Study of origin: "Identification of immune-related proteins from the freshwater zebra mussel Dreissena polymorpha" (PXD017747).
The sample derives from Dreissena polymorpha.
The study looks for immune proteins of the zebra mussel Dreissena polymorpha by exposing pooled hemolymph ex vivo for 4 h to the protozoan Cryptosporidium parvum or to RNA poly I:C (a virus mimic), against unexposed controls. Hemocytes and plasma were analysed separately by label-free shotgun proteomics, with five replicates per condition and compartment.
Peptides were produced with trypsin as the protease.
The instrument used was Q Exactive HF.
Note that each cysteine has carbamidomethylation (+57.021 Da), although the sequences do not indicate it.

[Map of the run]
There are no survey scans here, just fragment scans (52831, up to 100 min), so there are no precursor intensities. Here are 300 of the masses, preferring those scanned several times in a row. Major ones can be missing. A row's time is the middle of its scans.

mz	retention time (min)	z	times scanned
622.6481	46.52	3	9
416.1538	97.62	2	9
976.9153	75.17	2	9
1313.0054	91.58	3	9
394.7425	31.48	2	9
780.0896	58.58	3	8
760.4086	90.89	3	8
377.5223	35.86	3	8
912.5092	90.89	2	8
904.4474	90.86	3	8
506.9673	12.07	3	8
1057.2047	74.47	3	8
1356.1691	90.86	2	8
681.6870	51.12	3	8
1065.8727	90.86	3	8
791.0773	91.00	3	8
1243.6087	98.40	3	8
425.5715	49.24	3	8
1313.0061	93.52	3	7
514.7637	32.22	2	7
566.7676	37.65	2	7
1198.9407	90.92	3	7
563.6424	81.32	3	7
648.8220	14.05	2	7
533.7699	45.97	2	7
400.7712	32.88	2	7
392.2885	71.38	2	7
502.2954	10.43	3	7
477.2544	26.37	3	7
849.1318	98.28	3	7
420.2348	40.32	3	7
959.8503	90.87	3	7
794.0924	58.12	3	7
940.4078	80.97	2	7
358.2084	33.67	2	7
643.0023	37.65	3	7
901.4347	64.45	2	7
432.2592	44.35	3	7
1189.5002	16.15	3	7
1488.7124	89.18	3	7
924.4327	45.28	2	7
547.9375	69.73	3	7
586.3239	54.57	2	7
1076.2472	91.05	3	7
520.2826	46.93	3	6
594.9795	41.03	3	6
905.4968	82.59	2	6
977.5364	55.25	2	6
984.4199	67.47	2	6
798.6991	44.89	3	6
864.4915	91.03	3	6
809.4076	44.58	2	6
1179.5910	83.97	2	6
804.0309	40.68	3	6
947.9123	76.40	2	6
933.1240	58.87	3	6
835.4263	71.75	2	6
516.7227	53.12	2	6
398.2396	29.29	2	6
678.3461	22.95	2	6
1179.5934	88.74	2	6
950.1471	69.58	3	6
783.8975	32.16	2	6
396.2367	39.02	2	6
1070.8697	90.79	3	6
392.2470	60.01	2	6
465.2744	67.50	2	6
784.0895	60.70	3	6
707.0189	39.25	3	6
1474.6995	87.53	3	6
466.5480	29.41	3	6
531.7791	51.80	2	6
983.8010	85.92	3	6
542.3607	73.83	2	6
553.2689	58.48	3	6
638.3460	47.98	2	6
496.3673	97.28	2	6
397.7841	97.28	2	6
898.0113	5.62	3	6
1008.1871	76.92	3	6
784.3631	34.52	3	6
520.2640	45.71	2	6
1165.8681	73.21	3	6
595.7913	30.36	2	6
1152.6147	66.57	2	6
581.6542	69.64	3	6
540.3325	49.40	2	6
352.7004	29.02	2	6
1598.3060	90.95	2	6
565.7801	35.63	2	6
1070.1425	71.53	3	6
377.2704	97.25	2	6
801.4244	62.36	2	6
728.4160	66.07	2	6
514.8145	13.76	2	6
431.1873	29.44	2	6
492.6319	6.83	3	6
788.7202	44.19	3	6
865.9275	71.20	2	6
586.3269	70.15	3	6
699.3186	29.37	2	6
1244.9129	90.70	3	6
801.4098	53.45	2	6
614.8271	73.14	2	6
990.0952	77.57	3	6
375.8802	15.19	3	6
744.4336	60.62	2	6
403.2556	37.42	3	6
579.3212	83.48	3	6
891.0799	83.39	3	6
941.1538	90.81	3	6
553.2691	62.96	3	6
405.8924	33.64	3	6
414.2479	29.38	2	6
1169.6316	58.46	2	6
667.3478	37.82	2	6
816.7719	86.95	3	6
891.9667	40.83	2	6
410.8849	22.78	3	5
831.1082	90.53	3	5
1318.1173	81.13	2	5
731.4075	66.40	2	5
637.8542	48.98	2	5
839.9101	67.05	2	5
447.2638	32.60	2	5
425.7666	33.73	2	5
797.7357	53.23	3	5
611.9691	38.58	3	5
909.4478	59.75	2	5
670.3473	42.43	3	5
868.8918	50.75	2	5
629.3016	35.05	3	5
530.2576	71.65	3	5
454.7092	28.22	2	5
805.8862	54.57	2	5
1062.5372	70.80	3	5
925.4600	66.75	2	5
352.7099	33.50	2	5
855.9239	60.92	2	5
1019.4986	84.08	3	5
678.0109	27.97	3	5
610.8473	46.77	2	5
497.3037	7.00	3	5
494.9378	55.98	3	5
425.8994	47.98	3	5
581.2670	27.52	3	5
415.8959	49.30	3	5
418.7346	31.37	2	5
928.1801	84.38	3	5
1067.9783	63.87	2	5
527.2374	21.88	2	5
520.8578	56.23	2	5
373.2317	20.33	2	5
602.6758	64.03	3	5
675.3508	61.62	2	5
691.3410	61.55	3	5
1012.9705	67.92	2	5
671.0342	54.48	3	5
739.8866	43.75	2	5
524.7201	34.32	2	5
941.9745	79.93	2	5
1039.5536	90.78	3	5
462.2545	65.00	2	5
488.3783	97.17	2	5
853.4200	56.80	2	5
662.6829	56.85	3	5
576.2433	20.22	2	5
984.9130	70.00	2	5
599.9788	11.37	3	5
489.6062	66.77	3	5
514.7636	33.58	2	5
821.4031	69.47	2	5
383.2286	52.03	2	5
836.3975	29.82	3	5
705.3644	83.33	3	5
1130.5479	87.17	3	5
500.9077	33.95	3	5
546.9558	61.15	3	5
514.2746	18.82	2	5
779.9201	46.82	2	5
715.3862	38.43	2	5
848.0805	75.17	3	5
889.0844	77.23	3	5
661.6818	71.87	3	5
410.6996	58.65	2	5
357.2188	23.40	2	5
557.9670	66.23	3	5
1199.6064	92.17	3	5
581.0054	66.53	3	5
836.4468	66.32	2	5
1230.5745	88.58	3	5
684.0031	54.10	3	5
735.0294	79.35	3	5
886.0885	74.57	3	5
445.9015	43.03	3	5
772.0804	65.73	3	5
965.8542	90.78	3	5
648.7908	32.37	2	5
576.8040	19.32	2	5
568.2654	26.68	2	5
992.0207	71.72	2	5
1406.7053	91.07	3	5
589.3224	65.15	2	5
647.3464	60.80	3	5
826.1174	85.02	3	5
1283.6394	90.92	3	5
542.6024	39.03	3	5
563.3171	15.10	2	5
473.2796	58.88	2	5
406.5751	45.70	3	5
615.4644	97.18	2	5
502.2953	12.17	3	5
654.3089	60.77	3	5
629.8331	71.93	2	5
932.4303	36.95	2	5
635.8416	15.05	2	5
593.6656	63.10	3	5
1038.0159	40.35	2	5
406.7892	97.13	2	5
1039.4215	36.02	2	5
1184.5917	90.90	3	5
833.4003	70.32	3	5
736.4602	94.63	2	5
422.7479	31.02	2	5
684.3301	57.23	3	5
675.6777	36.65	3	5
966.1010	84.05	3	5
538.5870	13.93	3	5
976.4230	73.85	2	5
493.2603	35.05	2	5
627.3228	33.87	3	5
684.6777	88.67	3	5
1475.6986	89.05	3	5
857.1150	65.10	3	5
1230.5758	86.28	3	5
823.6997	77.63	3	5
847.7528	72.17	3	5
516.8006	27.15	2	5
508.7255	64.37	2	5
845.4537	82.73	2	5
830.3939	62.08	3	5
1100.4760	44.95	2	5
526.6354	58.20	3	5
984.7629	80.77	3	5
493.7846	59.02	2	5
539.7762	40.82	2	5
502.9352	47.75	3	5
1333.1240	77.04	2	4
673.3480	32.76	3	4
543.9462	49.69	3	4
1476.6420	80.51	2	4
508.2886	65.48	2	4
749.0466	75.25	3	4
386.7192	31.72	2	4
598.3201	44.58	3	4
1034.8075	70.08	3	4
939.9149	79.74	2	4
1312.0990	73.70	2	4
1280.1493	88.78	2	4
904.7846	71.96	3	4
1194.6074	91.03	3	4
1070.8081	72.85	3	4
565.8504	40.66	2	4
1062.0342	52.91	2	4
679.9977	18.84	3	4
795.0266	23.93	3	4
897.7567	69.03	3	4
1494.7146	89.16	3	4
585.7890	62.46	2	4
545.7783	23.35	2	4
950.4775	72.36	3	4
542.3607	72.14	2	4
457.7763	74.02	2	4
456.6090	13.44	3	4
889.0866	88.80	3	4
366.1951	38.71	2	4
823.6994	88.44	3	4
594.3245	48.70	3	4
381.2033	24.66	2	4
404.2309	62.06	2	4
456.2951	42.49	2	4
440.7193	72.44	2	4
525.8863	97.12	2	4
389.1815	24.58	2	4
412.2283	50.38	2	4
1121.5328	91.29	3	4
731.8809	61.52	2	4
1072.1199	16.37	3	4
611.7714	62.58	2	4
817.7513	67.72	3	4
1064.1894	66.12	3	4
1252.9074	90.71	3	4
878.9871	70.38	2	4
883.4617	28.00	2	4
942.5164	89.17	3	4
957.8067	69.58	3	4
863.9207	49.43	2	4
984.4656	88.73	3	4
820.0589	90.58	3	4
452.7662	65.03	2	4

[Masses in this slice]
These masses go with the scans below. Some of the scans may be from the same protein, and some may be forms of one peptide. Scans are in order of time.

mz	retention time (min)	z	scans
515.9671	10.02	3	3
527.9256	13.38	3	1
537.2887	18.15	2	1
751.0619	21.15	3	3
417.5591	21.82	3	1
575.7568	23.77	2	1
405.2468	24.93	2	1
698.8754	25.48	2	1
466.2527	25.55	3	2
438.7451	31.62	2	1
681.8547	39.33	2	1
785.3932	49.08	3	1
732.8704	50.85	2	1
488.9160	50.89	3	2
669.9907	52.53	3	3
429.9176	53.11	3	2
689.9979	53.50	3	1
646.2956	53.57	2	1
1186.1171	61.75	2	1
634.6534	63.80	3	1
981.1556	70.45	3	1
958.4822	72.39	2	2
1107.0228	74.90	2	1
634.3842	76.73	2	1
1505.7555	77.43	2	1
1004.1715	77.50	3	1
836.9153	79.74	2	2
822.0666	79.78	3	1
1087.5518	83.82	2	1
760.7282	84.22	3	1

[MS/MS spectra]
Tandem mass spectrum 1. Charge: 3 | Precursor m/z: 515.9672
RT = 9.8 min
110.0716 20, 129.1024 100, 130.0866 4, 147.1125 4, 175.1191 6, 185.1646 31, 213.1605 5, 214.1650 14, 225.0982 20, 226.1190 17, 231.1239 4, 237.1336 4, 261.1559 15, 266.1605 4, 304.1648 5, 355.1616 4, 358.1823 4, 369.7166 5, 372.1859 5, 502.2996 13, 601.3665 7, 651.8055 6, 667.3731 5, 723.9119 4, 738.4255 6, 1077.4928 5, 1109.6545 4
Best candidate: VLSHKDKHVLQNK (confidence 99%)
From: RRM domain-containing protein (DPMN_181670, A0A9D4DFQ5)
Identified fragments: y1-H2O at 129.1024, a2 at 185.1646, immonium H at 110.0716, y2 at 261.1559, y4 at 502.2996, y5 at 601.3665, y6 at 738.4255, b2 at 213.1605, y6++ at 369.7166, y3-NH3 at 372.1859, y11++ at 667.3731, y1-NH3 at 130.0866, y9 at 1109.6545, y12++ at 723.9119, y1 at 147.1125

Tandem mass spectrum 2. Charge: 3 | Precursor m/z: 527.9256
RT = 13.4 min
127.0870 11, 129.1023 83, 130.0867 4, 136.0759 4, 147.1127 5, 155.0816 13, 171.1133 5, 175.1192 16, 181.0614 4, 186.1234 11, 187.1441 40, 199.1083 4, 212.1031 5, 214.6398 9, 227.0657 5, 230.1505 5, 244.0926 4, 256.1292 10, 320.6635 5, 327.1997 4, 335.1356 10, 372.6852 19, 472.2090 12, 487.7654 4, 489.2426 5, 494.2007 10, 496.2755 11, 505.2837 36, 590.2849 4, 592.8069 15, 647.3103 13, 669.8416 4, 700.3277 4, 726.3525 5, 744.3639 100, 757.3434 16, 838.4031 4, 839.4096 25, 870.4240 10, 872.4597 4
Best candidate: QDGPGGPTKPGTQGER (confidence 99%)
From: 40S ribosomal protein S26 (DPMN_188718, A0A9D4IAB1)
Identified fragments: y7 at 744.3639, y7++ at 372.6852, y1 at 175.1192, y12++ at 592.8069, y6 at 647.3103, internal GPT at 256.1292, b6-H2O at 494.2007, y7-H2O at 726.3525, internal GPG at 212.1031, b2-NH3 at 227.0657, y4 at 489.2426, y8 at 872.4597, internal PTK at 327.1997, b2 at 244.0926, y5 at 590.2849, b9 at 838.4031, y14++ at 669.8416

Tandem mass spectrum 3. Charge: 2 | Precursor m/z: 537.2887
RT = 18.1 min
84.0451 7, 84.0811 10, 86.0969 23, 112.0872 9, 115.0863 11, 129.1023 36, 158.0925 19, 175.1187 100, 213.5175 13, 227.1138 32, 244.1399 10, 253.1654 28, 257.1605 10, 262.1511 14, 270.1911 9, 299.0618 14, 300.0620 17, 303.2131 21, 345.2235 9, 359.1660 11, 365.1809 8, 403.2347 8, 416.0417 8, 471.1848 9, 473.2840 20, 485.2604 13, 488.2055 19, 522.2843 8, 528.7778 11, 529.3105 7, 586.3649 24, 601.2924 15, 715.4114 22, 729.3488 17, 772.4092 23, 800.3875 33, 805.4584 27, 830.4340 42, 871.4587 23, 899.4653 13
Best candidate: SRDEIQAVR (confidence 99%)
From: pyruvate dehydrogenase (acetyl-transferring) (DPMN_043277, A0A9D4HXP1)
Identified fragments: y1 at 175.1187, y7 at 830.4340, b7 at 800.3875, b2-NH3 at 227.1138, y5 at 586.3649, immonium L/I at 86.0969, y6 at 715.4114, y4 at 473.2840, b4 at 488.2055, y1-NH3 at 158.0925, b6 at 729.3488, b5 at 601.2924, y8-NH3++ at 485.2604, b3 at 359.1660, prec-NH3++ at 528.7778, y2-NH3 at 257.1605, b2 at 244.1399, immonium R-NH3 at 112.0872, y3 at 345.2235, b4-NH3 at 471.1848, b6++ at 365.1809, immonium E-H2O at 84.0451

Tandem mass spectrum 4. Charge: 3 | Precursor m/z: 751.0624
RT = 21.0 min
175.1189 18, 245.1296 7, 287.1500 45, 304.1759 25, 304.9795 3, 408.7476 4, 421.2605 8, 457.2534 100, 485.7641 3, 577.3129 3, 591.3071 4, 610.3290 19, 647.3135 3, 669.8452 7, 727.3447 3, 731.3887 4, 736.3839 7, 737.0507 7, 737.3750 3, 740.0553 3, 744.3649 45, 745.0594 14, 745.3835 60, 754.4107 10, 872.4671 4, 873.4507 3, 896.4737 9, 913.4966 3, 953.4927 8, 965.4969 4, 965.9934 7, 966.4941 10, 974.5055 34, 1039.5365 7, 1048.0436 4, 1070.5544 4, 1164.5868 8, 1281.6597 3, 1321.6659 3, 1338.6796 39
Compared with scan 2, this peptide measures about 669.41 Da heavier. Recurring here: scan 2's y1, y6, y7, y8 and y14++. Shifted by that mass: scan 2's b2 to 913.4966 (b7 here).
Best candidate: FRPIRQDGPGGPTKPGTQGER (confidence 99%)
From: 40S ribosomal protein S26 (DPMN_188718, A0A9D4IAB1)
Identified fragments: b7++ at 457.2534, prec-NH3+++ at 745.3835, y7 at 744.3649, b2-NH3 at 287.1500, y14 at 1338.6796, b19++ at 974.5055, b2 at 304.1759, internal PIRQD at 610.3290, y1 at 175.1189, prec-H2O+++ at 745.0594, b14++ at 754.4107, b19-NH3++ M+1 at 966.4941, b7-NH3 at 896.4737, b11-NH3 at 1164.5868, b8-NH3 at 953.4927, y14++ at 669.8452, b19-NH3++ at 965.9934, y8 at 872.4671, y10 at 1070.5544, b19-H2O++ at 965.4969, b11++ at 591.3071, y15++ at 727.3447, y6 at 647.3135, y14-NH3 at 1321.6659, b7 at 913.4966, b17-NH3++ at 873.4507, y13 at 1281.6597, b8++ at 485.7641

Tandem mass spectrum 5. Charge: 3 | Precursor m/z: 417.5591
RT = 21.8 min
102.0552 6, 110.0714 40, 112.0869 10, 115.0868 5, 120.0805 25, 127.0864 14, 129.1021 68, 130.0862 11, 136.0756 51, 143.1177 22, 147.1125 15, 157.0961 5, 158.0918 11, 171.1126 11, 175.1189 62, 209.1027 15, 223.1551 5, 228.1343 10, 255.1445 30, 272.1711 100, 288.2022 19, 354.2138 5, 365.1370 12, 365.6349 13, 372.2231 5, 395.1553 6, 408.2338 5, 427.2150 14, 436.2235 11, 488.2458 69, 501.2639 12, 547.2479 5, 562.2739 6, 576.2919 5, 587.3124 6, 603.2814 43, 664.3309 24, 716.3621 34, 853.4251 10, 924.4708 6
Best candidate: VAGVAHIGENQR (confidence 99%)
From: C1q domain-containing protein (DPMN_076832, A0A9D4BP13)
Identified fragments: y1 at 175.1189, y5 at 603.2814, immonium H at 110.0714, y6 at 716.3621, a2 at 143.1177, y7++ at 427.2150, b2 at 171.1126, y1-NH3 at 158.0918, y7 at 853.4251, b3 at 228.1343, immonium R-NH3 at 112.0869, immonium E at 102.0552, y8 at 924.4708, y11++ at 576.2919

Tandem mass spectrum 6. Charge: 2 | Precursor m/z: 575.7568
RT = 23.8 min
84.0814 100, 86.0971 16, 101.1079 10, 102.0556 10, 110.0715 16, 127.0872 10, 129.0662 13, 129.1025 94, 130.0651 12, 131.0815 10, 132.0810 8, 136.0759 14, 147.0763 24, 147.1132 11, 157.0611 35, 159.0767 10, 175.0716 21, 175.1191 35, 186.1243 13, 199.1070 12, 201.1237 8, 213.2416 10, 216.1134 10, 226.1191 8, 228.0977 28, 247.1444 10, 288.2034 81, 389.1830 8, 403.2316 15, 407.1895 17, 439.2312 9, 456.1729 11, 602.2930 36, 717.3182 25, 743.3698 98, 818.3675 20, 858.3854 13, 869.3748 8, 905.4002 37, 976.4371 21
Best candidate: SSASTDYYTR (confidence 99%)
From: pyruvate dehydrogenase (acetyl-transferring) (DPMN_043277, A0A9D4HXP1)
Identified fragments: y7 at 905.4002, y4 at 602.2930, y1 at 175.1191, b2-H2O at 157.0611, b3-H2O at 228.0977, y5 at 717.3182, a2 at 147.0763, y8 at 976.4371, b2 at 175.0716, y6 at 818.3675, immonium Y at 136.0759, y3 at 439.2312

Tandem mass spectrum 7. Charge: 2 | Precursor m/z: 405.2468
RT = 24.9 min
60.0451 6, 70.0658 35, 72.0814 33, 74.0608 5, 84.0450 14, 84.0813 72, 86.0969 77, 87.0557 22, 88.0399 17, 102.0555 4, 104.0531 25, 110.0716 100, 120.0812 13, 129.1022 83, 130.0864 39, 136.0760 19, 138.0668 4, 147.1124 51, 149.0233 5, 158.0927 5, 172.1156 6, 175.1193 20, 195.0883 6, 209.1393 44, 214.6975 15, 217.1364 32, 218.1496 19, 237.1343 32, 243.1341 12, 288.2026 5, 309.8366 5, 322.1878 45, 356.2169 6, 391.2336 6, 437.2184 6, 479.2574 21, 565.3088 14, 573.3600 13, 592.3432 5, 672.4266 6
Best candidate: HVLELAK (confidence 99%)
From: D-isomer specific 2-hydroxyacid dehydrogenase NAD-binding domain-containing protein (DPMN_179225, A0A9D4ECE6)
Identified fragments: immonium H at 110.0716, y1-H2O at 129.1022, immonium L/I at 86.0969, immonium K-NH3 at 84.0813, y1 at 147.1124, a2 at 209.1393, y1-NH3 at 130.0864, immonium V at 72.0814, b2 at 237.1343, b4 at 479.2574, y2 at 218.1496, immonium E-H2O at 84.0450, y5 at 573.3600, internal LE at 243.1341, internal LEL at 356.2169, y6 at 672.4266, b5 at 592.3432, immonium E at 102.0555

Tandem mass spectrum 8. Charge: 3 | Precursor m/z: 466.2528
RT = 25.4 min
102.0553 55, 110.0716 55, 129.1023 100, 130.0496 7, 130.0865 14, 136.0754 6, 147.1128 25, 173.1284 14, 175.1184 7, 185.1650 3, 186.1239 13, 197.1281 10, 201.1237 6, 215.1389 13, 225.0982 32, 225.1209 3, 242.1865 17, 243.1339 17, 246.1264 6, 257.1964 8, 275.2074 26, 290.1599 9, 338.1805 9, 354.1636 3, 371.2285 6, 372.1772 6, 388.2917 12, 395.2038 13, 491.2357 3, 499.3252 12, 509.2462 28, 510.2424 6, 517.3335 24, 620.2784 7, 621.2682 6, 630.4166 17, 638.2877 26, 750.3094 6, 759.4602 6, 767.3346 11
Best candidate: HSLGNEEIEIKK (confidence 99%)
From: RRM domain-containing protein (DPMN_181670, A0A9D4DFQ5)
Identified fragments: y1-H2O at 129.1023, immonium E at 102.0553, immonium H at 110.0716, b2 at 225.0982, b5 at 509.2462, b6 at 638.2877, y2 at 275.2074, y1 at 147.1128, y4 at 517.3335, internal IK at 242.1865, internal EI at 243.1339, y5 at 630.4166, y1-NH3 at 130.0865, internal SL-CO at 173.1284, internal EI-CO at 215.1389, b4 at 395.2038, y4-H2O at 499.3252, y3 at 388.2917, b7 at 767.3346, b3 at 338.1805, y2-H2O at 257.1964, b6-H2O at 620.2784, y6 at 759.4602, y6-H2O++ at 371.2285, b6-NH3 at 621.2682, internal EEI at 372.1772, b7-NH3 at 750.3094, internal SL at 201.1237, b5-H2O at 491.2357, internal EEI-H2O at 354.1636, internal EI-H2O at 225.1209

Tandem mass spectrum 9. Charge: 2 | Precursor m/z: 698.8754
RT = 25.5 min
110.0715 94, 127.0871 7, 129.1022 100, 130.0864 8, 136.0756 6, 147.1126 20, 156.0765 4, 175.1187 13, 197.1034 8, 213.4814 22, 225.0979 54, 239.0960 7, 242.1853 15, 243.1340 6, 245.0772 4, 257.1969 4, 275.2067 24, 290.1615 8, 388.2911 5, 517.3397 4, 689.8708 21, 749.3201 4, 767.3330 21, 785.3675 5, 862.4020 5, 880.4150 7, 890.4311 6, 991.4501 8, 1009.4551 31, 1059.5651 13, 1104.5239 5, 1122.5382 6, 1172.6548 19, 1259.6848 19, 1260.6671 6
The same neutral mass as scan 8, at another charge and at about the same time. Recurring here: that scan's b2, b7, y1, y2, y3 and y4.
Best candidate: HSLGNEEIEIKK (confidence 99%)
From: RRM domain-containing protein (DPMN_181670, A0A9D4DFQ5)
Identified fragments: y1-H2O at 129.1022, immonium H at 110.0715, b2 at 225.0979, b9 at 1009.4551, y2 at 275.2067, prec-H2O++ at 689.8708, b7 at 767.3330, y1 at 147.1126, y11 at 1259.6848, y10 at 1172.6548, internal IK at 242.1853, y9 at 1059.5651, y1-NH3 at 130.0864, a2 at 197.1034, b9-H2O at 991.4501, b8 at 880.4150, b10 at 1122.5382, internal EI at 243.1340, y3 at 388.2911, b10-H2O at 1104.5239, b8-H2O at 862.4020, b7-H2O at 749.3201, y4 at 517.3397, y2-H2O at 257.1969

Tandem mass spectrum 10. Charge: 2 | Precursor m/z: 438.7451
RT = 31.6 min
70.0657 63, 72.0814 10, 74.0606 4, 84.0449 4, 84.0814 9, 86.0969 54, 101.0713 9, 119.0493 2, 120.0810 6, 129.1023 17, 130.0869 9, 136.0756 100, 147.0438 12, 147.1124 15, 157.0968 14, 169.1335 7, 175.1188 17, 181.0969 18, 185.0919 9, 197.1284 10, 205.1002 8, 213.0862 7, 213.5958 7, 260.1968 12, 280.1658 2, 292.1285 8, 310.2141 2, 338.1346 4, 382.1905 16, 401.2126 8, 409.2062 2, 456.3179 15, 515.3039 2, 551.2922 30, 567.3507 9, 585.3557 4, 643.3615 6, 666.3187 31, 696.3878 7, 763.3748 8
Best candidate: YQEPVIK (confidence 99%)
From: RRM domain-containing protein (DPMN_181670, A0A9D4DFQ5)
Identified fragments: immonium Y at 136.0756, immonium P at 70.0657, immonium L/I at 86.0969, y1-H2O at 129.1023, y4 at 456.3179, y1 at 147.1124, y2 at 260.1968, immonium V at 72.0814, internal PV at 197.1284, immonium Q at 101.0713, immonium K-NH3 at 84.0814, y5-H2O at 567.3507, y1-NH3 at 130.0869, b2 at 292.1285, y6-NH3 at 696.3878, internal PV-CO at 169.1335, immonium E-H2O at 84.0449, y5 at 585.3557, internal PVI at 310.2141

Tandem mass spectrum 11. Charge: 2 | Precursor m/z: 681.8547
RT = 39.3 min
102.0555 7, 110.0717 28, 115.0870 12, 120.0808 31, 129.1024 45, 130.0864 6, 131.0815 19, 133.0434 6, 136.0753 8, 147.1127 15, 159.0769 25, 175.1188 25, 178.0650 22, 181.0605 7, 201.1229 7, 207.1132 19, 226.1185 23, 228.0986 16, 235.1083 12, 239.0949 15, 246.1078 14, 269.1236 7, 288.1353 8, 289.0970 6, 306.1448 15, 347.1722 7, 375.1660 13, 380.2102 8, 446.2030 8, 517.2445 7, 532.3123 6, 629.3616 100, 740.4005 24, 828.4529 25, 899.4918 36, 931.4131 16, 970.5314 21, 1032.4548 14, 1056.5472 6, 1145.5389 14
Best candidate: SASFAAAQPGNTLK (confidence 99%)
From: Protein Sur-8 homolog (DPMN_000923, A0A9D4RSK7)
Identified fragments: y6 at 629.3616, y1-H2O at 129.1024, y9 at 899.4918, immonium F at 120.0808, b2 at 159.0769, y8 at 828.4529, y7-NH3 at 740.4005, internal QP at 226.1185, y10 at 970.5314, internal SF-CO at 207.1132, a2 at 131.0815, b3-H2O at 228.0986, y1 at 147.1127, internal ASF at 306.1448, b3 at 246.1078, b4-H2O at 375.1660, internal SF at 235.1083, b5-H2O at 446.2030, internal ASF-H2O at 288.1353, b6-H2O at 517.2445, internal PGN at 269.1236, y5 at 532.3123, y1-NH3 at 130.0864

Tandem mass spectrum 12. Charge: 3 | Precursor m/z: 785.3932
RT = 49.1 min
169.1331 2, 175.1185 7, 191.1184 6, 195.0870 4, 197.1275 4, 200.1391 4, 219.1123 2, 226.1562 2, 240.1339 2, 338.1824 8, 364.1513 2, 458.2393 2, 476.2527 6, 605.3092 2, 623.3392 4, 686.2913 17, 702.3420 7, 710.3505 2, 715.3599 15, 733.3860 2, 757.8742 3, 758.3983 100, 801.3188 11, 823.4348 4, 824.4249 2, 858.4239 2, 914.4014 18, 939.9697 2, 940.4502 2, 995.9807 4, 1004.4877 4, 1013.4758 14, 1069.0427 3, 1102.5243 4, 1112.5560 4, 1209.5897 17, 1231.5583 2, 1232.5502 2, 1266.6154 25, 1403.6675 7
Best candidate: FAKEYALQHGPVVIDCSTYR (confidence 99%)
From: pyruvate dehydrogenase (acetyl-transferring) (DPMN_043277, A0A9D4HXP1)
Identified fragments: y11 at 1266.6154, y7 at 914.4014, y10 at 1209.5897, y5 at 686.2913, y8 at 1013.4758, y6 at 801.3188, y2 at 338.1824, y12 at 1403.6675, y1 at 175.1185, y12++ at 702.3420, b4 at 476.2527, a2 at 191.1184, internal HG at 195.0870, internal AK at 200.1391, y17++ at 1004.4877, y9 at 1112.5560, internal PV at 197.1275, b7 at 823.4348, y17-NH3++ at 995.9807, b2 at 219.1123, internal EYA at 364.1513, y16++ at 939.9697, b6 at 710.3505, y10++ at 605.3092, internal PV-CO at 169.1331, y15++ at 858.4239, b4-H2O at 458.2393

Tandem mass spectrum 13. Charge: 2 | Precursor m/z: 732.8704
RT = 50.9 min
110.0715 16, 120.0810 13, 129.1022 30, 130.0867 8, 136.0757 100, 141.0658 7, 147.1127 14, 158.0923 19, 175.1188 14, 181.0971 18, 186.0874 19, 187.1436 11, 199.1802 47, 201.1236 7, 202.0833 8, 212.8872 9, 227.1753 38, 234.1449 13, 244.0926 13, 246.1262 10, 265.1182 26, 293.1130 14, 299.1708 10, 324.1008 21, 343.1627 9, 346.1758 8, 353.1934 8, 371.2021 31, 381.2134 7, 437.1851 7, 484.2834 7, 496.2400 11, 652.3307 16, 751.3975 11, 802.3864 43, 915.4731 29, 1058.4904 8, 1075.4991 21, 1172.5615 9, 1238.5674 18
Best candidate: LLYCISCAIHSK (confidence 99%)
From: 40S ribosomal protein S26 (DPMN_188718, A0A9D4IAB1)
Identified fragments: immonium Y at 136.0757, a2 at 199.1802, y7 at 802.3864, b2 at 227.1753, y3 at 371.2021, y1-H2O at 129.1022, y8 at 915.4731, y9 at 1075.4991, internal YC at 324.1008, y10 at 1238.5674, immonium H at 110.0715, y1 at 147.1127, y2 at 234.1449, y3-H2O at 353.1934, y1-NH3 at 130.0867, internal LYC at 437.1851, y4 at 484.2834, internal IS at 201.1236

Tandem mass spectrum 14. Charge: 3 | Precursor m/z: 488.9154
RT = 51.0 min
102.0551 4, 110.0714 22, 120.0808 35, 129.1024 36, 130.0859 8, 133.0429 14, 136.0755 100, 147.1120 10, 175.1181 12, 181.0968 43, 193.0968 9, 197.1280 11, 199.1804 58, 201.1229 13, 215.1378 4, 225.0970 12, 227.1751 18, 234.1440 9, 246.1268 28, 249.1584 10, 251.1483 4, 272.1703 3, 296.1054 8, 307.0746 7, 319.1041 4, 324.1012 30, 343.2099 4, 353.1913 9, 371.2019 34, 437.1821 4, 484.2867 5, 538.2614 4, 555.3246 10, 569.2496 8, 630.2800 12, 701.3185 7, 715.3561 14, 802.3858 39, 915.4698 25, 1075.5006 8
The same neutral mass as scan 13, in a different charge state and at about the same time. Shared peaks include scan 13's b2, y1, y2, y3, y4, y7, y8 and y9.
Best candidate: LLYCISCAIHSK (confidence 99%)
From: 40S ribosomal protein S26 (DPMN_188718, A0A9D4IAB1)
Identified fragments: immonium Y at 136.0755, a2 at 199.1804, y7 at 802.3858, y1-H2O at 129.1024, y3 at 371.2019, internal YC at 324.1012, y8 at 915.4698, immonium H at 110.0714, b2 at 227.1751, immonium C(cam) at 133.0429, y6 at 715.3561, internal IS at 201.1229, internal HS at 225.0970, y5 at 555.3246, y1 at 147.1120, y3-H2O at 353.1913, y2 at 234.1440, y1-NH3 at 130.0859, internal YC-CO at 296.1054, y9 at 1075.5006, y4 at 484.2867, internal SCA at 319.1041, internal IH at 251.1483, internal LYC at 437.1821

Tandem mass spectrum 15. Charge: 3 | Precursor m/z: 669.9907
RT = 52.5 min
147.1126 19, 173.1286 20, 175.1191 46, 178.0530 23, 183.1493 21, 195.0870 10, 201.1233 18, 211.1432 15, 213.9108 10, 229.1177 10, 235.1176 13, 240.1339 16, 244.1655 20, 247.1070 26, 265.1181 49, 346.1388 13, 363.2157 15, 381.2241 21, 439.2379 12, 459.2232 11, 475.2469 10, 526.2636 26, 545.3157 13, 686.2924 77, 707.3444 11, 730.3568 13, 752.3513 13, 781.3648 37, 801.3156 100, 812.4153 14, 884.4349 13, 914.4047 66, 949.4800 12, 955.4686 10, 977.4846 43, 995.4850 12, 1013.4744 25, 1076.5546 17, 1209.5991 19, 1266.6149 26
Relative to scan 12, this peptide measures about 346.21 Da lighter. Shared peaks include that scan's y1, y5, y6, y7, y8, y10 and y11.
Best candidate: EYALQHGPVVIDCSTYR (confidence 99%)
From: pyruvate dehydrogenase (acetyl-transferring) (DPMN_043277, A0A9D4HXP1)
Identified fragments: y6 at 801.3156, y5 at 686.2924, y7 at 914.4047, a2 at 265.1181, y1 at 175.1191, b9-H2O at 977.4846, b7-H2O at 781.3648, y4 at 526.2636, y11 at 1266.6149, y8 at 1013.4744, y10 at 1209.5991, internal ID-CO at 201.1233, b10-H2O at 1076.5546, b3-H2O at 346.1388, b9 at 995.4850, b4-H2O at 459.2232, internal ID at 229.1177, internal HG at 195.0870

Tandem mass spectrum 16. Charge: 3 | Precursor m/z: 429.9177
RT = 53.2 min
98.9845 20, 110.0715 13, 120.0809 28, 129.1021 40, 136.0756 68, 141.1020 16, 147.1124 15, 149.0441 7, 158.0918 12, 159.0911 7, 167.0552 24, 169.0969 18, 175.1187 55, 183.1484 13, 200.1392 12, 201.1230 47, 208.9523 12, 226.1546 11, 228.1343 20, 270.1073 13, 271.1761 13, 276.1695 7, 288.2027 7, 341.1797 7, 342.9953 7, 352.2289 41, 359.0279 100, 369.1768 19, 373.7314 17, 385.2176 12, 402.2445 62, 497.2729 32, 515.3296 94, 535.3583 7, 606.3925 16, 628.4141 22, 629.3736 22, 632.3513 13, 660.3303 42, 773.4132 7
Best candidate: KPDGVYIINLR (confidence 99%)
From: Small ribosomal subunit protein uS2 (DPMN_026449, A0A9D4REK5)
Identified fragments: y4 at 515.3296, immonium Y at 136.0756, y3 at 402.2445, y1 at 175.1187, b6 at 660.3303, b5 at 497.2729, y5 at 628.4141, internal IN at 228.1343, internal PDGV at 369.1768, internal PDG at 270.1073, y2-NH3 at 271.1761, internal IN-CO at 200.1392, y3-NH3 at 385.2176, y1-NH3 at 158.0918, b2 at 226.1546, y2 at 288.2027, b3 at 341.1797, b7 at 773.4132

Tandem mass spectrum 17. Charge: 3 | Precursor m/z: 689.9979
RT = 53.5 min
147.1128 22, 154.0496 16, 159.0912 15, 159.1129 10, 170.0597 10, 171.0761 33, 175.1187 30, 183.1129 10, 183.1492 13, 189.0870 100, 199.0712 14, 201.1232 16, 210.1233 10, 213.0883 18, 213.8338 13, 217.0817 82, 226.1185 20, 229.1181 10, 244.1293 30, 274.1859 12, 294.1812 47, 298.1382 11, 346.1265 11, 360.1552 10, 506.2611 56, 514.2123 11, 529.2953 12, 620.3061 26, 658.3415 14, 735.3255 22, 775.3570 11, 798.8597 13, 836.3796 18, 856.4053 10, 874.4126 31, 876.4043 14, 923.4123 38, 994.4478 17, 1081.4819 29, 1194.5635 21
Best candidate: SEESVDKVLSASTDNPDFK (confidence 99%)
From: RRM domain-containing protein (DPMN_181670, A0A9D4DFQ5)
Identified fragments: a2 at 189.0870, b2 at 217.0817, y4 at 506.2611, y2 at 294.1812, y8 at 923.4123, b8 at 874.4126, internal DK at 244.1293, y10 at 1081.4819, y5 at 620.3061, y1 at 147.1128, y6 at 735.3255, y11 at 1194.5635, y7 at 836.3796, internal PD at 213.0883, y9 at 994.4478, internal LS at 201.1232, b2-H2O at 199.0712, b3 at 346.1265, b5-H2O at 514.2123, internal LS-H2O at 183.1129, b8-H2O at 856.4053, internal PDF at 360.1552

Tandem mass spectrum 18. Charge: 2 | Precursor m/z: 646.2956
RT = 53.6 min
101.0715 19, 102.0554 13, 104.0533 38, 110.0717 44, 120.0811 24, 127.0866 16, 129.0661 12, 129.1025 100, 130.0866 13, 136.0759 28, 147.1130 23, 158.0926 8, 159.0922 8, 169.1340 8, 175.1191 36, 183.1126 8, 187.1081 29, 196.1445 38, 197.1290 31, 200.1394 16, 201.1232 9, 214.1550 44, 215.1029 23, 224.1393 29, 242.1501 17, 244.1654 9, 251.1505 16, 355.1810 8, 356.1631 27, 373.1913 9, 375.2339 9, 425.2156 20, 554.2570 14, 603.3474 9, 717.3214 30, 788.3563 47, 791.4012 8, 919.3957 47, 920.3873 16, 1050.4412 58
Best candidate: QLMMAYESYR (confidence 99%)
From: Eukaryotic translation initiation factor 3 subunit B (DPMN_035275, A0A9D4M701)
Identified fragments: y8 at 1050.4412, y7 at 919.3957, y6 at 788.3563, a2 at 214.1550, immonium M at 104.0533, y1 at 175.1191, y5 at 717.3214, b2-H2O at 224.1393, immonium Y at 136.0759, b3-NH3 at 356.1631, y3 at 425.2156, a1 at 101.0715, b2 at 242.1501, y4 at 554.2570, immonium E at 102.0554, b3 at 373.1913, y1-NH3 at 158.0926, b3-H2O at 355.1810

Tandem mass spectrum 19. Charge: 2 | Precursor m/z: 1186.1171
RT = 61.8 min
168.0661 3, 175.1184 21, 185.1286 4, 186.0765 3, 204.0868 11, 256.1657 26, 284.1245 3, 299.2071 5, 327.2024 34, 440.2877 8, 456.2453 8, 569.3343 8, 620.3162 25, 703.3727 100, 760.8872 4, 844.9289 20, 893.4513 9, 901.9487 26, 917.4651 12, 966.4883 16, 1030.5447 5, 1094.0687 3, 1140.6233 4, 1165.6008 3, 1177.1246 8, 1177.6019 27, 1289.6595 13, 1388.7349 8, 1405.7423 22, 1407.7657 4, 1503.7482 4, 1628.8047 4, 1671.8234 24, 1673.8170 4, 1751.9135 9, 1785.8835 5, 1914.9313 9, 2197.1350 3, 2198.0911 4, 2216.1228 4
Best candidate: AIAAIENPADVCVISARPYGQR (confidence 90%)
From: Small ribosomal subunit protein uS2 (DPMN_026449, A0A9D4REK5)
Identified fragments: y12++ at 703.3727, b4 at 327.2024, prec-NH3++ at 1177.6019, y16++ at 901.9487, b3 at 256.1657, y5 at 620.3162, y15-NH3 at 1671.8234, y12 at 1405.7423, y1 at 175.1184, y15++ at 844.9289, b10 at 966.4883, y11-NH3 at 1289.6595, y8-NH3 at 917.4651, y16-NH3++ at 893.4513, y17-NH3 at 1914.9313, b17 at 1751.9135, b6 at 569.3343, b5 at 440.2877, prec-H2O++ at 1177.1246, a4 at 299.2071, y9-NH3 at 1030.5447, y16-NH3 at 1785.8835, b2 at 185.1286, y13-NH3 at 1503.7482, y13++ at 760.8872, b21 at 2197.1350, internal PAD at 284.1245

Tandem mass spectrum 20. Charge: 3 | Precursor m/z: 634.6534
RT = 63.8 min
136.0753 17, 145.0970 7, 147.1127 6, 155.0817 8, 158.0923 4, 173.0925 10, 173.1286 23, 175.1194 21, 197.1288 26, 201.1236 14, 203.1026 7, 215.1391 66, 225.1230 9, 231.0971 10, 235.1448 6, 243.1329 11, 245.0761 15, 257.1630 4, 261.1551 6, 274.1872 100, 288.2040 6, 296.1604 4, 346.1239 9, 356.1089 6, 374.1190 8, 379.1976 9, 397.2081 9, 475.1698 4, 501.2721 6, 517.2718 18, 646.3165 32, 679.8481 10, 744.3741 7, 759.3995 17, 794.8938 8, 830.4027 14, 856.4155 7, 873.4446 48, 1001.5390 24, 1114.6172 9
Best candidate: ELATEDELKNIEQDVR (confidence 99%)
From: pyruvate dehydrogenase (acetyl-transferring) (DPMN_043277, A0A9D4HXP1)
Identified fragments: y2 at 274.1872, a2 at 215.1391, y7 at 873.4446, y5 at 646.3165, y8 at 1001.5390, y1 at 175.1194, y4 at 517.2718, y6 at 759.3995, internal ED at 245.0761, y14++ at 830.4027, b2 at 243.1329, internal AT at 173.0925, y11++ at 679.8481, internal TE at 231.0971, b4-H2O at 397.2081, y9 at 1114.6172, internal TED at 346.1239, b2-H2O at 225.1230, internal EDE at 374.1190, y13++ at 794.8938, internal AT-H2O at 155.0817, y12++ at 744.3741, internal AT-CO at 145.0970, y7-NH3 at 856.4155, internal TE-CO at 203.1026, y8++ at 501.2721, internal EDE-H2O at 356.1089, y2-NH3 at 257.1630, b3-H2O at 296.1604, y1-NH3 at 158.0923, internal TEDE at 475.1698

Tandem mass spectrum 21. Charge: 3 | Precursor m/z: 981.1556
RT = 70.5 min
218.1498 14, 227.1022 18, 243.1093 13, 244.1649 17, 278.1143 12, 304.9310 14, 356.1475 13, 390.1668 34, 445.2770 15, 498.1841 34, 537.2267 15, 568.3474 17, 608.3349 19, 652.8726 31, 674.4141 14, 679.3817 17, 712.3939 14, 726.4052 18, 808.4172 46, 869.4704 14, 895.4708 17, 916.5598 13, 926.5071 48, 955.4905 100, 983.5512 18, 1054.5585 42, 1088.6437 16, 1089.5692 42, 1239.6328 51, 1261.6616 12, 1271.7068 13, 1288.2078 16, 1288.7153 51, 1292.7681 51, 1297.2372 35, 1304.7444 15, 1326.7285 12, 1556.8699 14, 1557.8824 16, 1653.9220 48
Best candidate: KPNVCLTLYGDGAANQGQVFEAYNIAK (confidence 90%)
From: pyruvate dehydrogenase (acetyl-transferring) (DPMN_043277, A0A9D4HXP1)
Identified fragments: y8 at 955.4905, y11 at 1239.6328, b8 at 926.5071, y7 at 808.4172, y9 at 1054.5585, b9 at 1089.5692, y5 at 608.3349, y6 at 679.3817, y4 at 445.2770, y2 at 218.1498, b6 at 712.3939

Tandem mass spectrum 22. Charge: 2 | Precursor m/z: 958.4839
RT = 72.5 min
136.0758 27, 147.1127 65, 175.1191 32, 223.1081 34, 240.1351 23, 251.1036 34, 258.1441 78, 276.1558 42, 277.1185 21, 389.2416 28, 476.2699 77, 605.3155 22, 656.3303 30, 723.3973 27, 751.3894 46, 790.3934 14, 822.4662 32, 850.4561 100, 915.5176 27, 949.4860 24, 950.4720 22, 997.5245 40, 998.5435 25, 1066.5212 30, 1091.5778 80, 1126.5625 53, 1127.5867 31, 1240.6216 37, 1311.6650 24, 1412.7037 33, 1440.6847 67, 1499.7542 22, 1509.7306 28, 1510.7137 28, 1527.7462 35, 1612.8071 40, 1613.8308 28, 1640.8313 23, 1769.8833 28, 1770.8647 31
Best candidate: SRGFGFVVFENAESLEK (confidence 99%)
From: RRM domain-containing protein (DPMN_181670, A0A9D4DFQ5)
Identified fragments: b8 at 850.4561, y2-H2O at 258.1441, y4 at 476.2699, b13 at 1440.6847, y1 at 147.1127, b10 at 1126.5625, b7 at 751.3894, y2 at 276.1558, a15 at 1612.8071, b9 at 997.5245, b11 at 1240.6216, b14 at 1527.7462, a13 at 1412.7037, a8 at 822.4662, y9 at 1066.5212, b12++ at 656.3303, y3 at 389.2416, b14-NH3 at 1510.7137, b16 at 1769.8833, b14-H2O at 1509.7306, a7 at 723.3973, b12 at 1311.6650, prec-H2O++ at 949.4860, b15 at 1640.8313, y5 at 605.3155, internal FE at 277.1185, y7 at 790.3934

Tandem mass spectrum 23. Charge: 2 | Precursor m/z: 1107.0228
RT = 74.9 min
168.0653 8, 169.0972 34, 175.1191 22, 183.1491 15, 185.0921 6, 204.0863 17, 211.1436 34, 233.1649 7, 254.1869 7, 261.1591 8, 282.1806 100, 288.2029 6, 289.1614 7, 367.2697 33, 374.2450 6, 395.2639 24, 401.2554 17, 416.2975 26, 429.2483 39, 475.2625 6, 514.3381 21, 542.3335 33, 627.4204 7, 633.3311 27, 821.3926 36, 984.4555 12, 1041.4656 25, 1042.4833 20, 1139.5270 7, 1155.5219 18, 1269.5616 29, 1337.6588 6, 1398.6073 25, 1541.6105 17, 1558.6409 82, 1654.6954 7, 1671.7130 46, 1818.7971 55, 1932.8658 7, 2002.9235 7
Best candidate: LPAIFICENNGYGMGTSVNR (confidence 99%)
From: pyruvate dehydrogenase (acetyl-transferring) (DPMN_043277, A0A9D4HXP1)
Identified fragments: b3 at 282.1806, y14 at 1558.6409, y16 at 1818.7971, y15 at 1671.7130, internal PAIF at 429.2483, y8 at 821.3926, b2 at 211.1436, internal PA at 169.0972, a4 at 367.2697, b5 at 542.3335, y12 at 1269.5616, y6 at 633.3311, y13 at 1398.6073, b4 at 395.2639, y1 at 175.1191, a5 at 514.3381, y11 at 1155.5219, y14-NH3 at 1541.6105, a2 at 183.1491, y9 at 984.4555, internal IF at 261.1591, internal IF-CO at 233.1649, y15-NH3 at 1654.6954, y18 at 2002.9235, a3 at 254.1869, y2 at 289.1614, internal IFI at 374.2450, y4 at 475.2625

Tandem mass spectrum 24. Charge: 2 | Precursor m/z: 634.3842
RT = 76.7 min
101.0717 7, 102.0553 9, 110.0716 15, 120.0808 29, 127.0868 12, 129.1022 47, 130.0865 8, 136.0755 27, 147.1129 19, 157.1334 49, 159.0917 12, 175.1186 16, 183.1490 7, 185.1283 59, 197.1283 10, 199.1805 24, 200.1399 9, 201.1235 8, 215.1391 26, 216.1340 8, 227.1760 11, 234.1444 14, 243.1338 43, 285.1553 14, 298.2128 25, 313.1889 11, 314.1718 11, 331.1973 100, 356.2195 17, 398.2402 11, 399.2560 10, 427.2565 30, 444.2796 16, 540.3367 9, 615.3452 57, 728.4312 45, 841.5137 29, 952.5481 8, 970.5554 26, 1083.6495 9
Best candidate: ALIEILGNLP[Oxidation]AK (confidence 65%)
From: hydroxyacylglutathione hydrolase (DPMN_062959, A0A9D4HKM3), if the peptide is right
Identified fragments: y3 at 331.1973, b2 at 185.1283, y6 at 615.3452, a2 at 157.1334, y1-H2O at 129.1022, y7 at 728.4312, internal IE at 243.1338, b4 at 427.2565, y8 at 841.5137, internal IE-CO at 215.1391, y9 at 970.5554, b3 at 298.2128, internal LI-CO at 199.1805, y1 at 147.1129, internal LIE at 356.2195, y4 at 444.2796, internal LGN at 285.1553, y3-NH3 at 314.1718, y3-H2O at 313.1889, internal LI at 227.1760, internal ILGN at 398.2402, immonium E at 102.0553, y10 at 1083.6495, y2-H2O at 200.1399, b5 at 540.3367, y2-NH3 at 201.1235, y9-H2O at 952.5481, y1-NH3 at 130.0865

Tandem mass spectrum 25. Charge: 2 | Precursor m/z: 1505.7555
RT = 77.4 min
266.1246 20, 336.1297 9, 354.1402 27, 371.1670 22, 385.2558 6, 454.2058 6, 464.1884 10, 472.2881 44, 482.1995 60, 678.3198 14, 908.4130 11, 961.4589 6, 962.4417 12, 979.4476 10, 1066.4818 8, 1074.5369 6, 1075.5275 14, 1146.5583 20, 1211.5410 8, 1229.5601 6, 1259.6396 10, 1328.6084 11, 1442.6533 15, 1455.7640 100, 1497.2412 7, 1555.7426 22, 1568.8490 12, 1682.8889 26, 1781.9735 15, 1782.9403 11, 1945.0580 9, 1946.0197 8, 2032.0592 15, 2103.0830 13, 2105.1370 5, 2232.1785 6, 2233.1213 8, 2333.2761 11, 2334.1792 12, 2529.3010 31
Best candidate: TDHQPVTEASYVNIPVIALCNTDSPLR (confidence 99%)
From: Small ribosomal subunit protein uS2 (DPMN_026449, A0A9D4REK5)
Identified fragments: y13 at 1455.7640, b4 at 482.1995, y4 at 472.2881, y23 at 2529.3010, b3 at 354.1402, y15 at 1682.8889, b14 at 1555.7426, y10 at 1146.5583, internal HQ at 266.1246, y18 at 2032.0592, b13 at 1442.6533, y16 at 1781.9735, y9 at 1075.5275, b6 at 678.3198, y19 at 2103.0830, y14 at 1568.8490, y8 at 962.4417, b12 at 1328.6084, b8 at 908.4130, b9 at 979.4476, b4-H2O at 464.1884, y11 at 1259.6396, b3-H2O at 336.1297, b11-H2O at 1211.5410, b10 at 1066.4818, prec-NH3++ at 1497.2412, a4 at 454.2058, y3 at 385.2558

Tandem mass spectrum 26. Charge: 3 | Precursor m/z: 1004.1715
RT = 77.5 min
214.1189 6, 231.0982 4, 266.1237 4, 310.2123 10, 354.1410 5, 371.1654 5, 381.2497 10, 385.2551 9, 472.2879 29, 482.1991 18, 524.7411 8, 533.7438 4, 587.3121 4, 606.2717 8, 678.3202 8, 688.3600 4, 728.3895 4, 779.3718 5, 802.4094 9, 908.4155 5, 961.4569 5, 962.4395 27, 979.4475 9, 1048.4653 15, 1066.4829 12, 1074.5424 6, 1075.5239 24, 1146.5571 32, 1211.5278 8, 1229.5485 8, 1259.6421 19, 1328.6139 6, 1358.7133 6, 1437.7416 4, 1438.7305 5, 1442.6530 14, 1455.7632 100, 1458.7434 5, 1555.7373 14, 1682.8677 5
The same neutral mass as scan 25, at another charge and at about the same time. Shared peaks include scan 25's y3, y4, y8, y9, y10, y11, y13 and y15.
Best candidate: TDHQPVTEASYVNIPVIALCNTDSPLR (confidence 99%)
From: Small ribosomal subunit protein uS2 (DPMN_026449, A0A9D4REK5)
Identified fragments: y13 at 1455.7632, y10 at 1146.5571, y4 at 472.2879, y8 at 962.4395, y9 at 1075.5239, y11 at 1259.6421, b4 at 482.1991, b10-H2O at 1048.4653, b14 at 1555.7373, b13 at 1442.6530, b10 at 1066.4829, internal IPV at 310.2123, internal PVIA at 381.2497, b9 at 979.4475, y3 at 385.2551, y7 at 802.4094, b11-H2O at 1211.5278, b11 at 1229.5485, b6 at 678.3202, b10-H2O++ at 524.7411, b11-H2O++ at 606.2717, y12 at 1358.7133, b12 at 1328.6139, internal VN at 214.1189, y13-NH3 at 1438.7305, b8 at 908.4155, b3 at 354.1410, b7 at 779.3718, y15 at 1682.8677, y13++ at 728.3895, y6 at 688.3600, internal TE at 231.0982, internal HQ at 266.1237, b10++ at 533.7438, y5 at 587.3121, y13-H2O at 1437.7416

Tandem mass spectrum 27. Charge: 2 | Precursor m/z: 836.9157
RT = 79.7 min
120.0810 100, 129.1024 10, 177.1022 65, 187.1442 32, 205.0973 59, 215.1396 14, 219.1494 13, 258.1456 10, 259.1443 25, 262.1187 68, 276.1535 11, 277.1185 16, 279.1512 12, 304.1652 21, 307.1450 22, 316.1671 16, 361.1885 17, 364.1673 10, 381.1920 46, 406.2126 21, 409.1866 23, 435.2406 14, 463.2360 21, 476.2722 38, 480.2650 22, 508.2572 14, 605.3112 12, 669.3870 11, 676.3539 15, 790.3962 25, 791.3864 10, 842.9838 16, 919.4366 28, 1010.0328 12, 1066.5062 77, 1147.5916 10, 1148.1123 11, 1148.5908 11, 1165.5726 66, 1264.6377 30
Against scan 22, this peptide measures about 243.14 Da lighter. Shared peaks include scan 22's y2, y4, y5, y7 and y9. Moved by the same mass: scan 22's b7 to 508.2572 (b5 here).
Best candidate: GFGFVVFENAESLEK (confidence 99%)
From: RRM domain-containing protein (DPMN_181670, A0A9D4DFQ5)
Identified fragments: immonium F at 120.0810, y9 at 1066.5062, b3 at 262.1187, y10 at 1165.5726, a2 at 177.1022, b2 at 205.0973, a4 at 381.1920, y4 at 476.2722, y11 at 1264.6377, y8 at 919.4366, y7 at 790.3962, b4 at 409.1866, internal GFV at 304.1652, internal FE at 277.1185, y6 at 676.3539, b5 at 508.2572, y5 at 605.3112, y2 at 276.1535, y2-H2O at 258.1456, y1-H2O at 129.1024

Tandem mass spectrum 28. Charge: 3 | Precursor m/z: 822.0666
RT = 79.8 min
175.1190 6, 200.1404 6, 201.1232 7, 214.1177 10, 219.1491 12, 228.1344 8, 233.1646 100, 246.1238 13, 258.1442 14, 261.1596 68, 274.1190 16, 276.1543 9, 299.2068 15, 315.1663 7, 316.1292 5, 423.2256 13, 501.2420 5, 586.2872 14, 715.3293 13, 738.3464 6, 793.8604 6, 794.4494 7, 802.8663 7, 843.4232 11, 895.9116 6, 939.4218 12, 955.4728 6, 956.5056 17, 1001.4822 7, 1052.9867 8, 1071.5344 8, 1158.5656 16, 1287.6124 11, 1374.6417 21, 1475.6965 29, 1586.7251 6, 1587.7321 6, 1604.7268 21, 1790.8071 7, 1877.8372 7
Best candidate: LFVGGISWETSESDLKEYFEK (confidence 99%)
From: RRM domain-containing protein (DPMN_181670, A0A9D4DFQ5)
Identified fragments: a2 at 233.1646, b2 at 261.1596, y12 at 1475.6965, y13 at 1604.7268, y11 at 1374.6417, y7 at 956.5056, y9 at 1158.5656, internal SW at 274.1190, y4 at 586.2872, y2-H2O at 258.1442, y5 at 715.3293, y3 at 423.2256, internal SW-CO at 246.1238, y15++ at 939.4218, y6 at 843.4232, y10 at 1287.6124, internal VGG at 214.1177, y2 at 276.1543, internal GGI at 228.1344, y18++ at 1052.9867, y8 at 1071.5344, y15 at 1877.8372, y14 at 1790.8071, internal GGIS at 315.1663, internal IS at 201.1232, y13++ at 802.8663, y12++ at 738.3464, y13-H2O M+1 at 1587.7321, y13-H2O++ at 793.8604, y13-H2O at 1586.7251, y14++ at 895.9116, internal WE at 316.1292

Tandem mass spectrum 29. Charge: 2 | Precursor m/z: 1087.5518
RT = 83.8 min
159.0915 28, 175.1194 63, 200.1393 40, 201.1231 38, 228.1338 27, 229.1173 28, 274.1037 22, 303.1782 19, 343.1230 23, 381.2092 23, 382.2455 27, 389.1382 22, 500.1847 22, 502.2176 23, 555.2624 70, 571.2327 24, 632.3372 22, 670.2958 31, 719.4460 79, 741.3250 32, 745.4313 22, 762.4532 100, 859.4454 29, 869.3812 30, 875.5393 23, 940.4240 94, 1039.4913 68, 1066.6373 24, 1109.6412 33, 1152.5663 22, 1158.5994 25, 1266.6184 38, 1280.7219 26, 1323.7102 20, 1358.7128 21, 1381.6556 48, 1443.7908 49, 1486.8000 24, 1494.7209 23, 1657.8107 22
Best candidate: DISDASVYDVYALPK[Carbamyl]LYAK (confidence 35%)
From: 40S ribosomal protein S26 (DPMN_188718, A0A9D4IAB1), if the peptide is right
Identified fragments: y6 at 762.4532, y2-H2O at 200.1393, a2 at 201.1231, y9 at 1109.6412, b7-H2O at 670.2958, b2 at 229.1173, internal LPK[Carbamyl] at 382.2455, y12 at 1486.8000, b6-H2O at 571.2327, y7 at 875.5393, y3 at 381.2092, b5 at 502.2176, y6-NH3 at 745.4313, internal SDA at 274.1037

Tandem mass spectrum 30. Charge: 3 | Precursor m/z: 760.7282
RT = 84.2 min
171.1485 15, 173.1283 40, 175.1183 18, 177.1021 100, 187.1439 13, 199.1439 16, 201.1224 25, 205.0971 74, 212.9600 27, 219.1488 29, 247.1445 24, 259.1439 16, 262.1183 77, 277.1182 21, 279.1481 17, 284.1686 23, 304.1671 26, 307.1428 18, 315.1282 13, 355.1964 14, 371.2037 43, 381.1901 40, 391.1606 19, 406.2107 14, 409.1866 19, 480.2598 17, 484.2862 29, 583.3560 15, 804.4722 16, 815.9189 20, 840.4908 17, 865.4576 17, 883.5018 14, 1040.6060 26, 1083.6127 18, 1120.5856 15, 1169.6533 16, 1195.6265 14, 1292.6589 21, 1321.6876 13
Best candidate: unknown

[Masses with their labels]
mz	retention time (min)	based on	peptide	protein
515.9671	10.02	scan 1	VLSHKDKHVLQNK	RRM domain-containing protein (A0A9D4DFQ5)
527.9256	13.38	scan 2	QDGPGGPTKPGTQGER	40S ribosomal protein S26 (A0A9D4IAB1)
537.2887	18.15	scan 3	SRDEIQAVR	pyruvate dehydrogenase (acetyl-transferring) (A0A9D4HXP1)
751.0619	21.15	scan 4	FRPIRQDGPGGPTKPGTQGER	40S ribosomal protein S26 (A0A9D4IAB1)
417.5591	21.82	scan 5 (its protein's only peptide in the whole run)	VAGVAHIGENQR	C1q domain-containing protein (A0A9D4BP13) (rests on one peptide)
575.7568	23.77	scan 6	SSASTDYYTR	pyruvate dehydrogenase (acetyl-transferring) (A0A9D4HXP1)
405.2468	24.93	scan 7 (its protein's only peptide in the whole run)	HVLELAK	D-isomer specific 2-hydroxyacid dehydrogenase NAD-binding domain-containing protein (A0A9D4ECE6) (rests on one peptide)
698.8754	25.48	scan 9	HSLGNEEIEIKK	RRM domain-containing protein (A0A9D4DFQ5)
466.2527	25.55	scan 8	HSLGNEEIEIKK	RRM domain-containing protein (A0A9D4DFQ5)
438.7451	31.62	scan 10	YQEPVIK	RRM domain-containing protein (A0A9D4DFQ5)
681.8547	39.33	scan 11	SASFAAAQPGNTLK	Protein Sur-8 homolog (A0A9D4RSK7)
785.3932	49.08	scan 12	FAKEYALQHGPVVIDCSTYR	pyruvate dehydrogenase (acetyl-transferring) (A0A9D4HXP1)
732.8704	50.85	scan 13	LLYCISCAIHSK	40S ribosomal protein S26 (A0A9D4IAB1)
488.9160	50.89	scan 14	LLYCISCAIHSK	40S ribosomal protein S26 (A0A9D4IAB1)
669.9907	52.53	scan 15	EYALQHGPVVIDCSTYR	pyruvate dehydrogenase (acetyl-transferring) (A0A9D4HXP1)
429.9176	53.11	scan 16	KPDGVYIINLR	Small ribosomal subunit protein uS2 (A0A9D4REK5)
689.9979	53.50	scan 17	SEESVDKVLSASTDNPDFK	RRM domain-containing protein (A0A9D4DFQ5)
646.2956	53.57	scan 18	QLMMAYESYR	Eukaryotic translation initiation factor 3 subunit B (A0A9D4M701)
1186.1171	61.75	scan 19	AIAAIENPADVCVISARPYGQR	Small ribosomal subunit protein uS2 (A0A9D4REK5)
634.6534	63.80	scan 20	ELATEDELKNIEQDVR	pyruvate dehydrogenase (acetyl-transferring) (A0A9D4HXP1)
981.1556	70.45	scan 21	KPNVCLTLYGDGAANQGQVFEAYNIAK	pyruvate dehydrogenase (acetyl-transferring) (A0A9D4HXP1)
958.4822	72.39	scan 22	SRGFGFVVFENAESLEK	RRM domain-containing protein (A0A9D4DFQ5)
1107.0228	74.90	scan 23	LPAIFICENNGYGMGTSVNR	pyruvate dehydrogenase (acetyl-transferring) (A0A9D4HXP1)
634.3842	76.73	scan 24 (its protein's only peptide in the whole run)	ALIEILGNLP[Oxidation]AK (uncertain)	hydroxyacylglutathione hydrolase (A0A9D4HKM3), if the peptide is right (rests on one peptide)
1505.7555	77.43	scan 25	TDHQPVTEASYVNIPVIALCNTDSPLR	Small ribosomal subunit protein uS2 (A0A9D4REK5)
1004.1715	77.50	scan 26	TDHQPVTEASYVNIPVIALCNTDSPLR	Small ribosomal subunit protein uS2 (A0A9D4REK5)
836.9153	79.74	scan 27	GFGFVVFENAESLEK	RRM domain-containing protein (A0A9D4DFQ5)
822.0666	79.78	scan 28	LFVGGISWETSESDLKEYFEK	RRM domain-containing protein (A0A9D4DFQ5)
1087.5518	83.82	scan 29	DISDASVYDVYALPK[Carbamyl]LYAK (only a guess)	40S ribosomal protein S26 (A0A9D4IAB1), if the peptide is right
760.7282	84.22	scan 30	not assigned	-

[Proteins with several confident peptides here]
- Scans 1, 8, 9, 10, 17, 22, 27 and 28: 7 peptides of RRM domain-containing protein (DPMN_181670, A0A9D4DFQ5). These scans cover residues 28-48, 66-95, 108-114 and 164-194 of its 333 residues.
- Scans 2, 4, 13 and 14: 3 peptides of 40S ribosomal protein S26 (DPMN_188718, A0A9D4IAB1). These scans cover residues 71-82 and 101-121 of its 126 residues. Scan 29 may belong here too.
- Scans 3, 6, 12, 15, 20, 21 and 23: 7 peptides of pyruvate dehydrogenase (acetyl-transferring) (DPMN_043277, A0A9D4HXP1). These scans cover residues 83-109, 113-142, 165-184, 199-207 and 224-239 of its 287 residues.
- Scans 16, 19, 25 and 26: 3 peptides of Small ribosomal subunit protein uS2 (DPMN_026449, A0A9D4REK5). These scans cover residues 42-52, 64-85 and 129-155 of its 305 residues.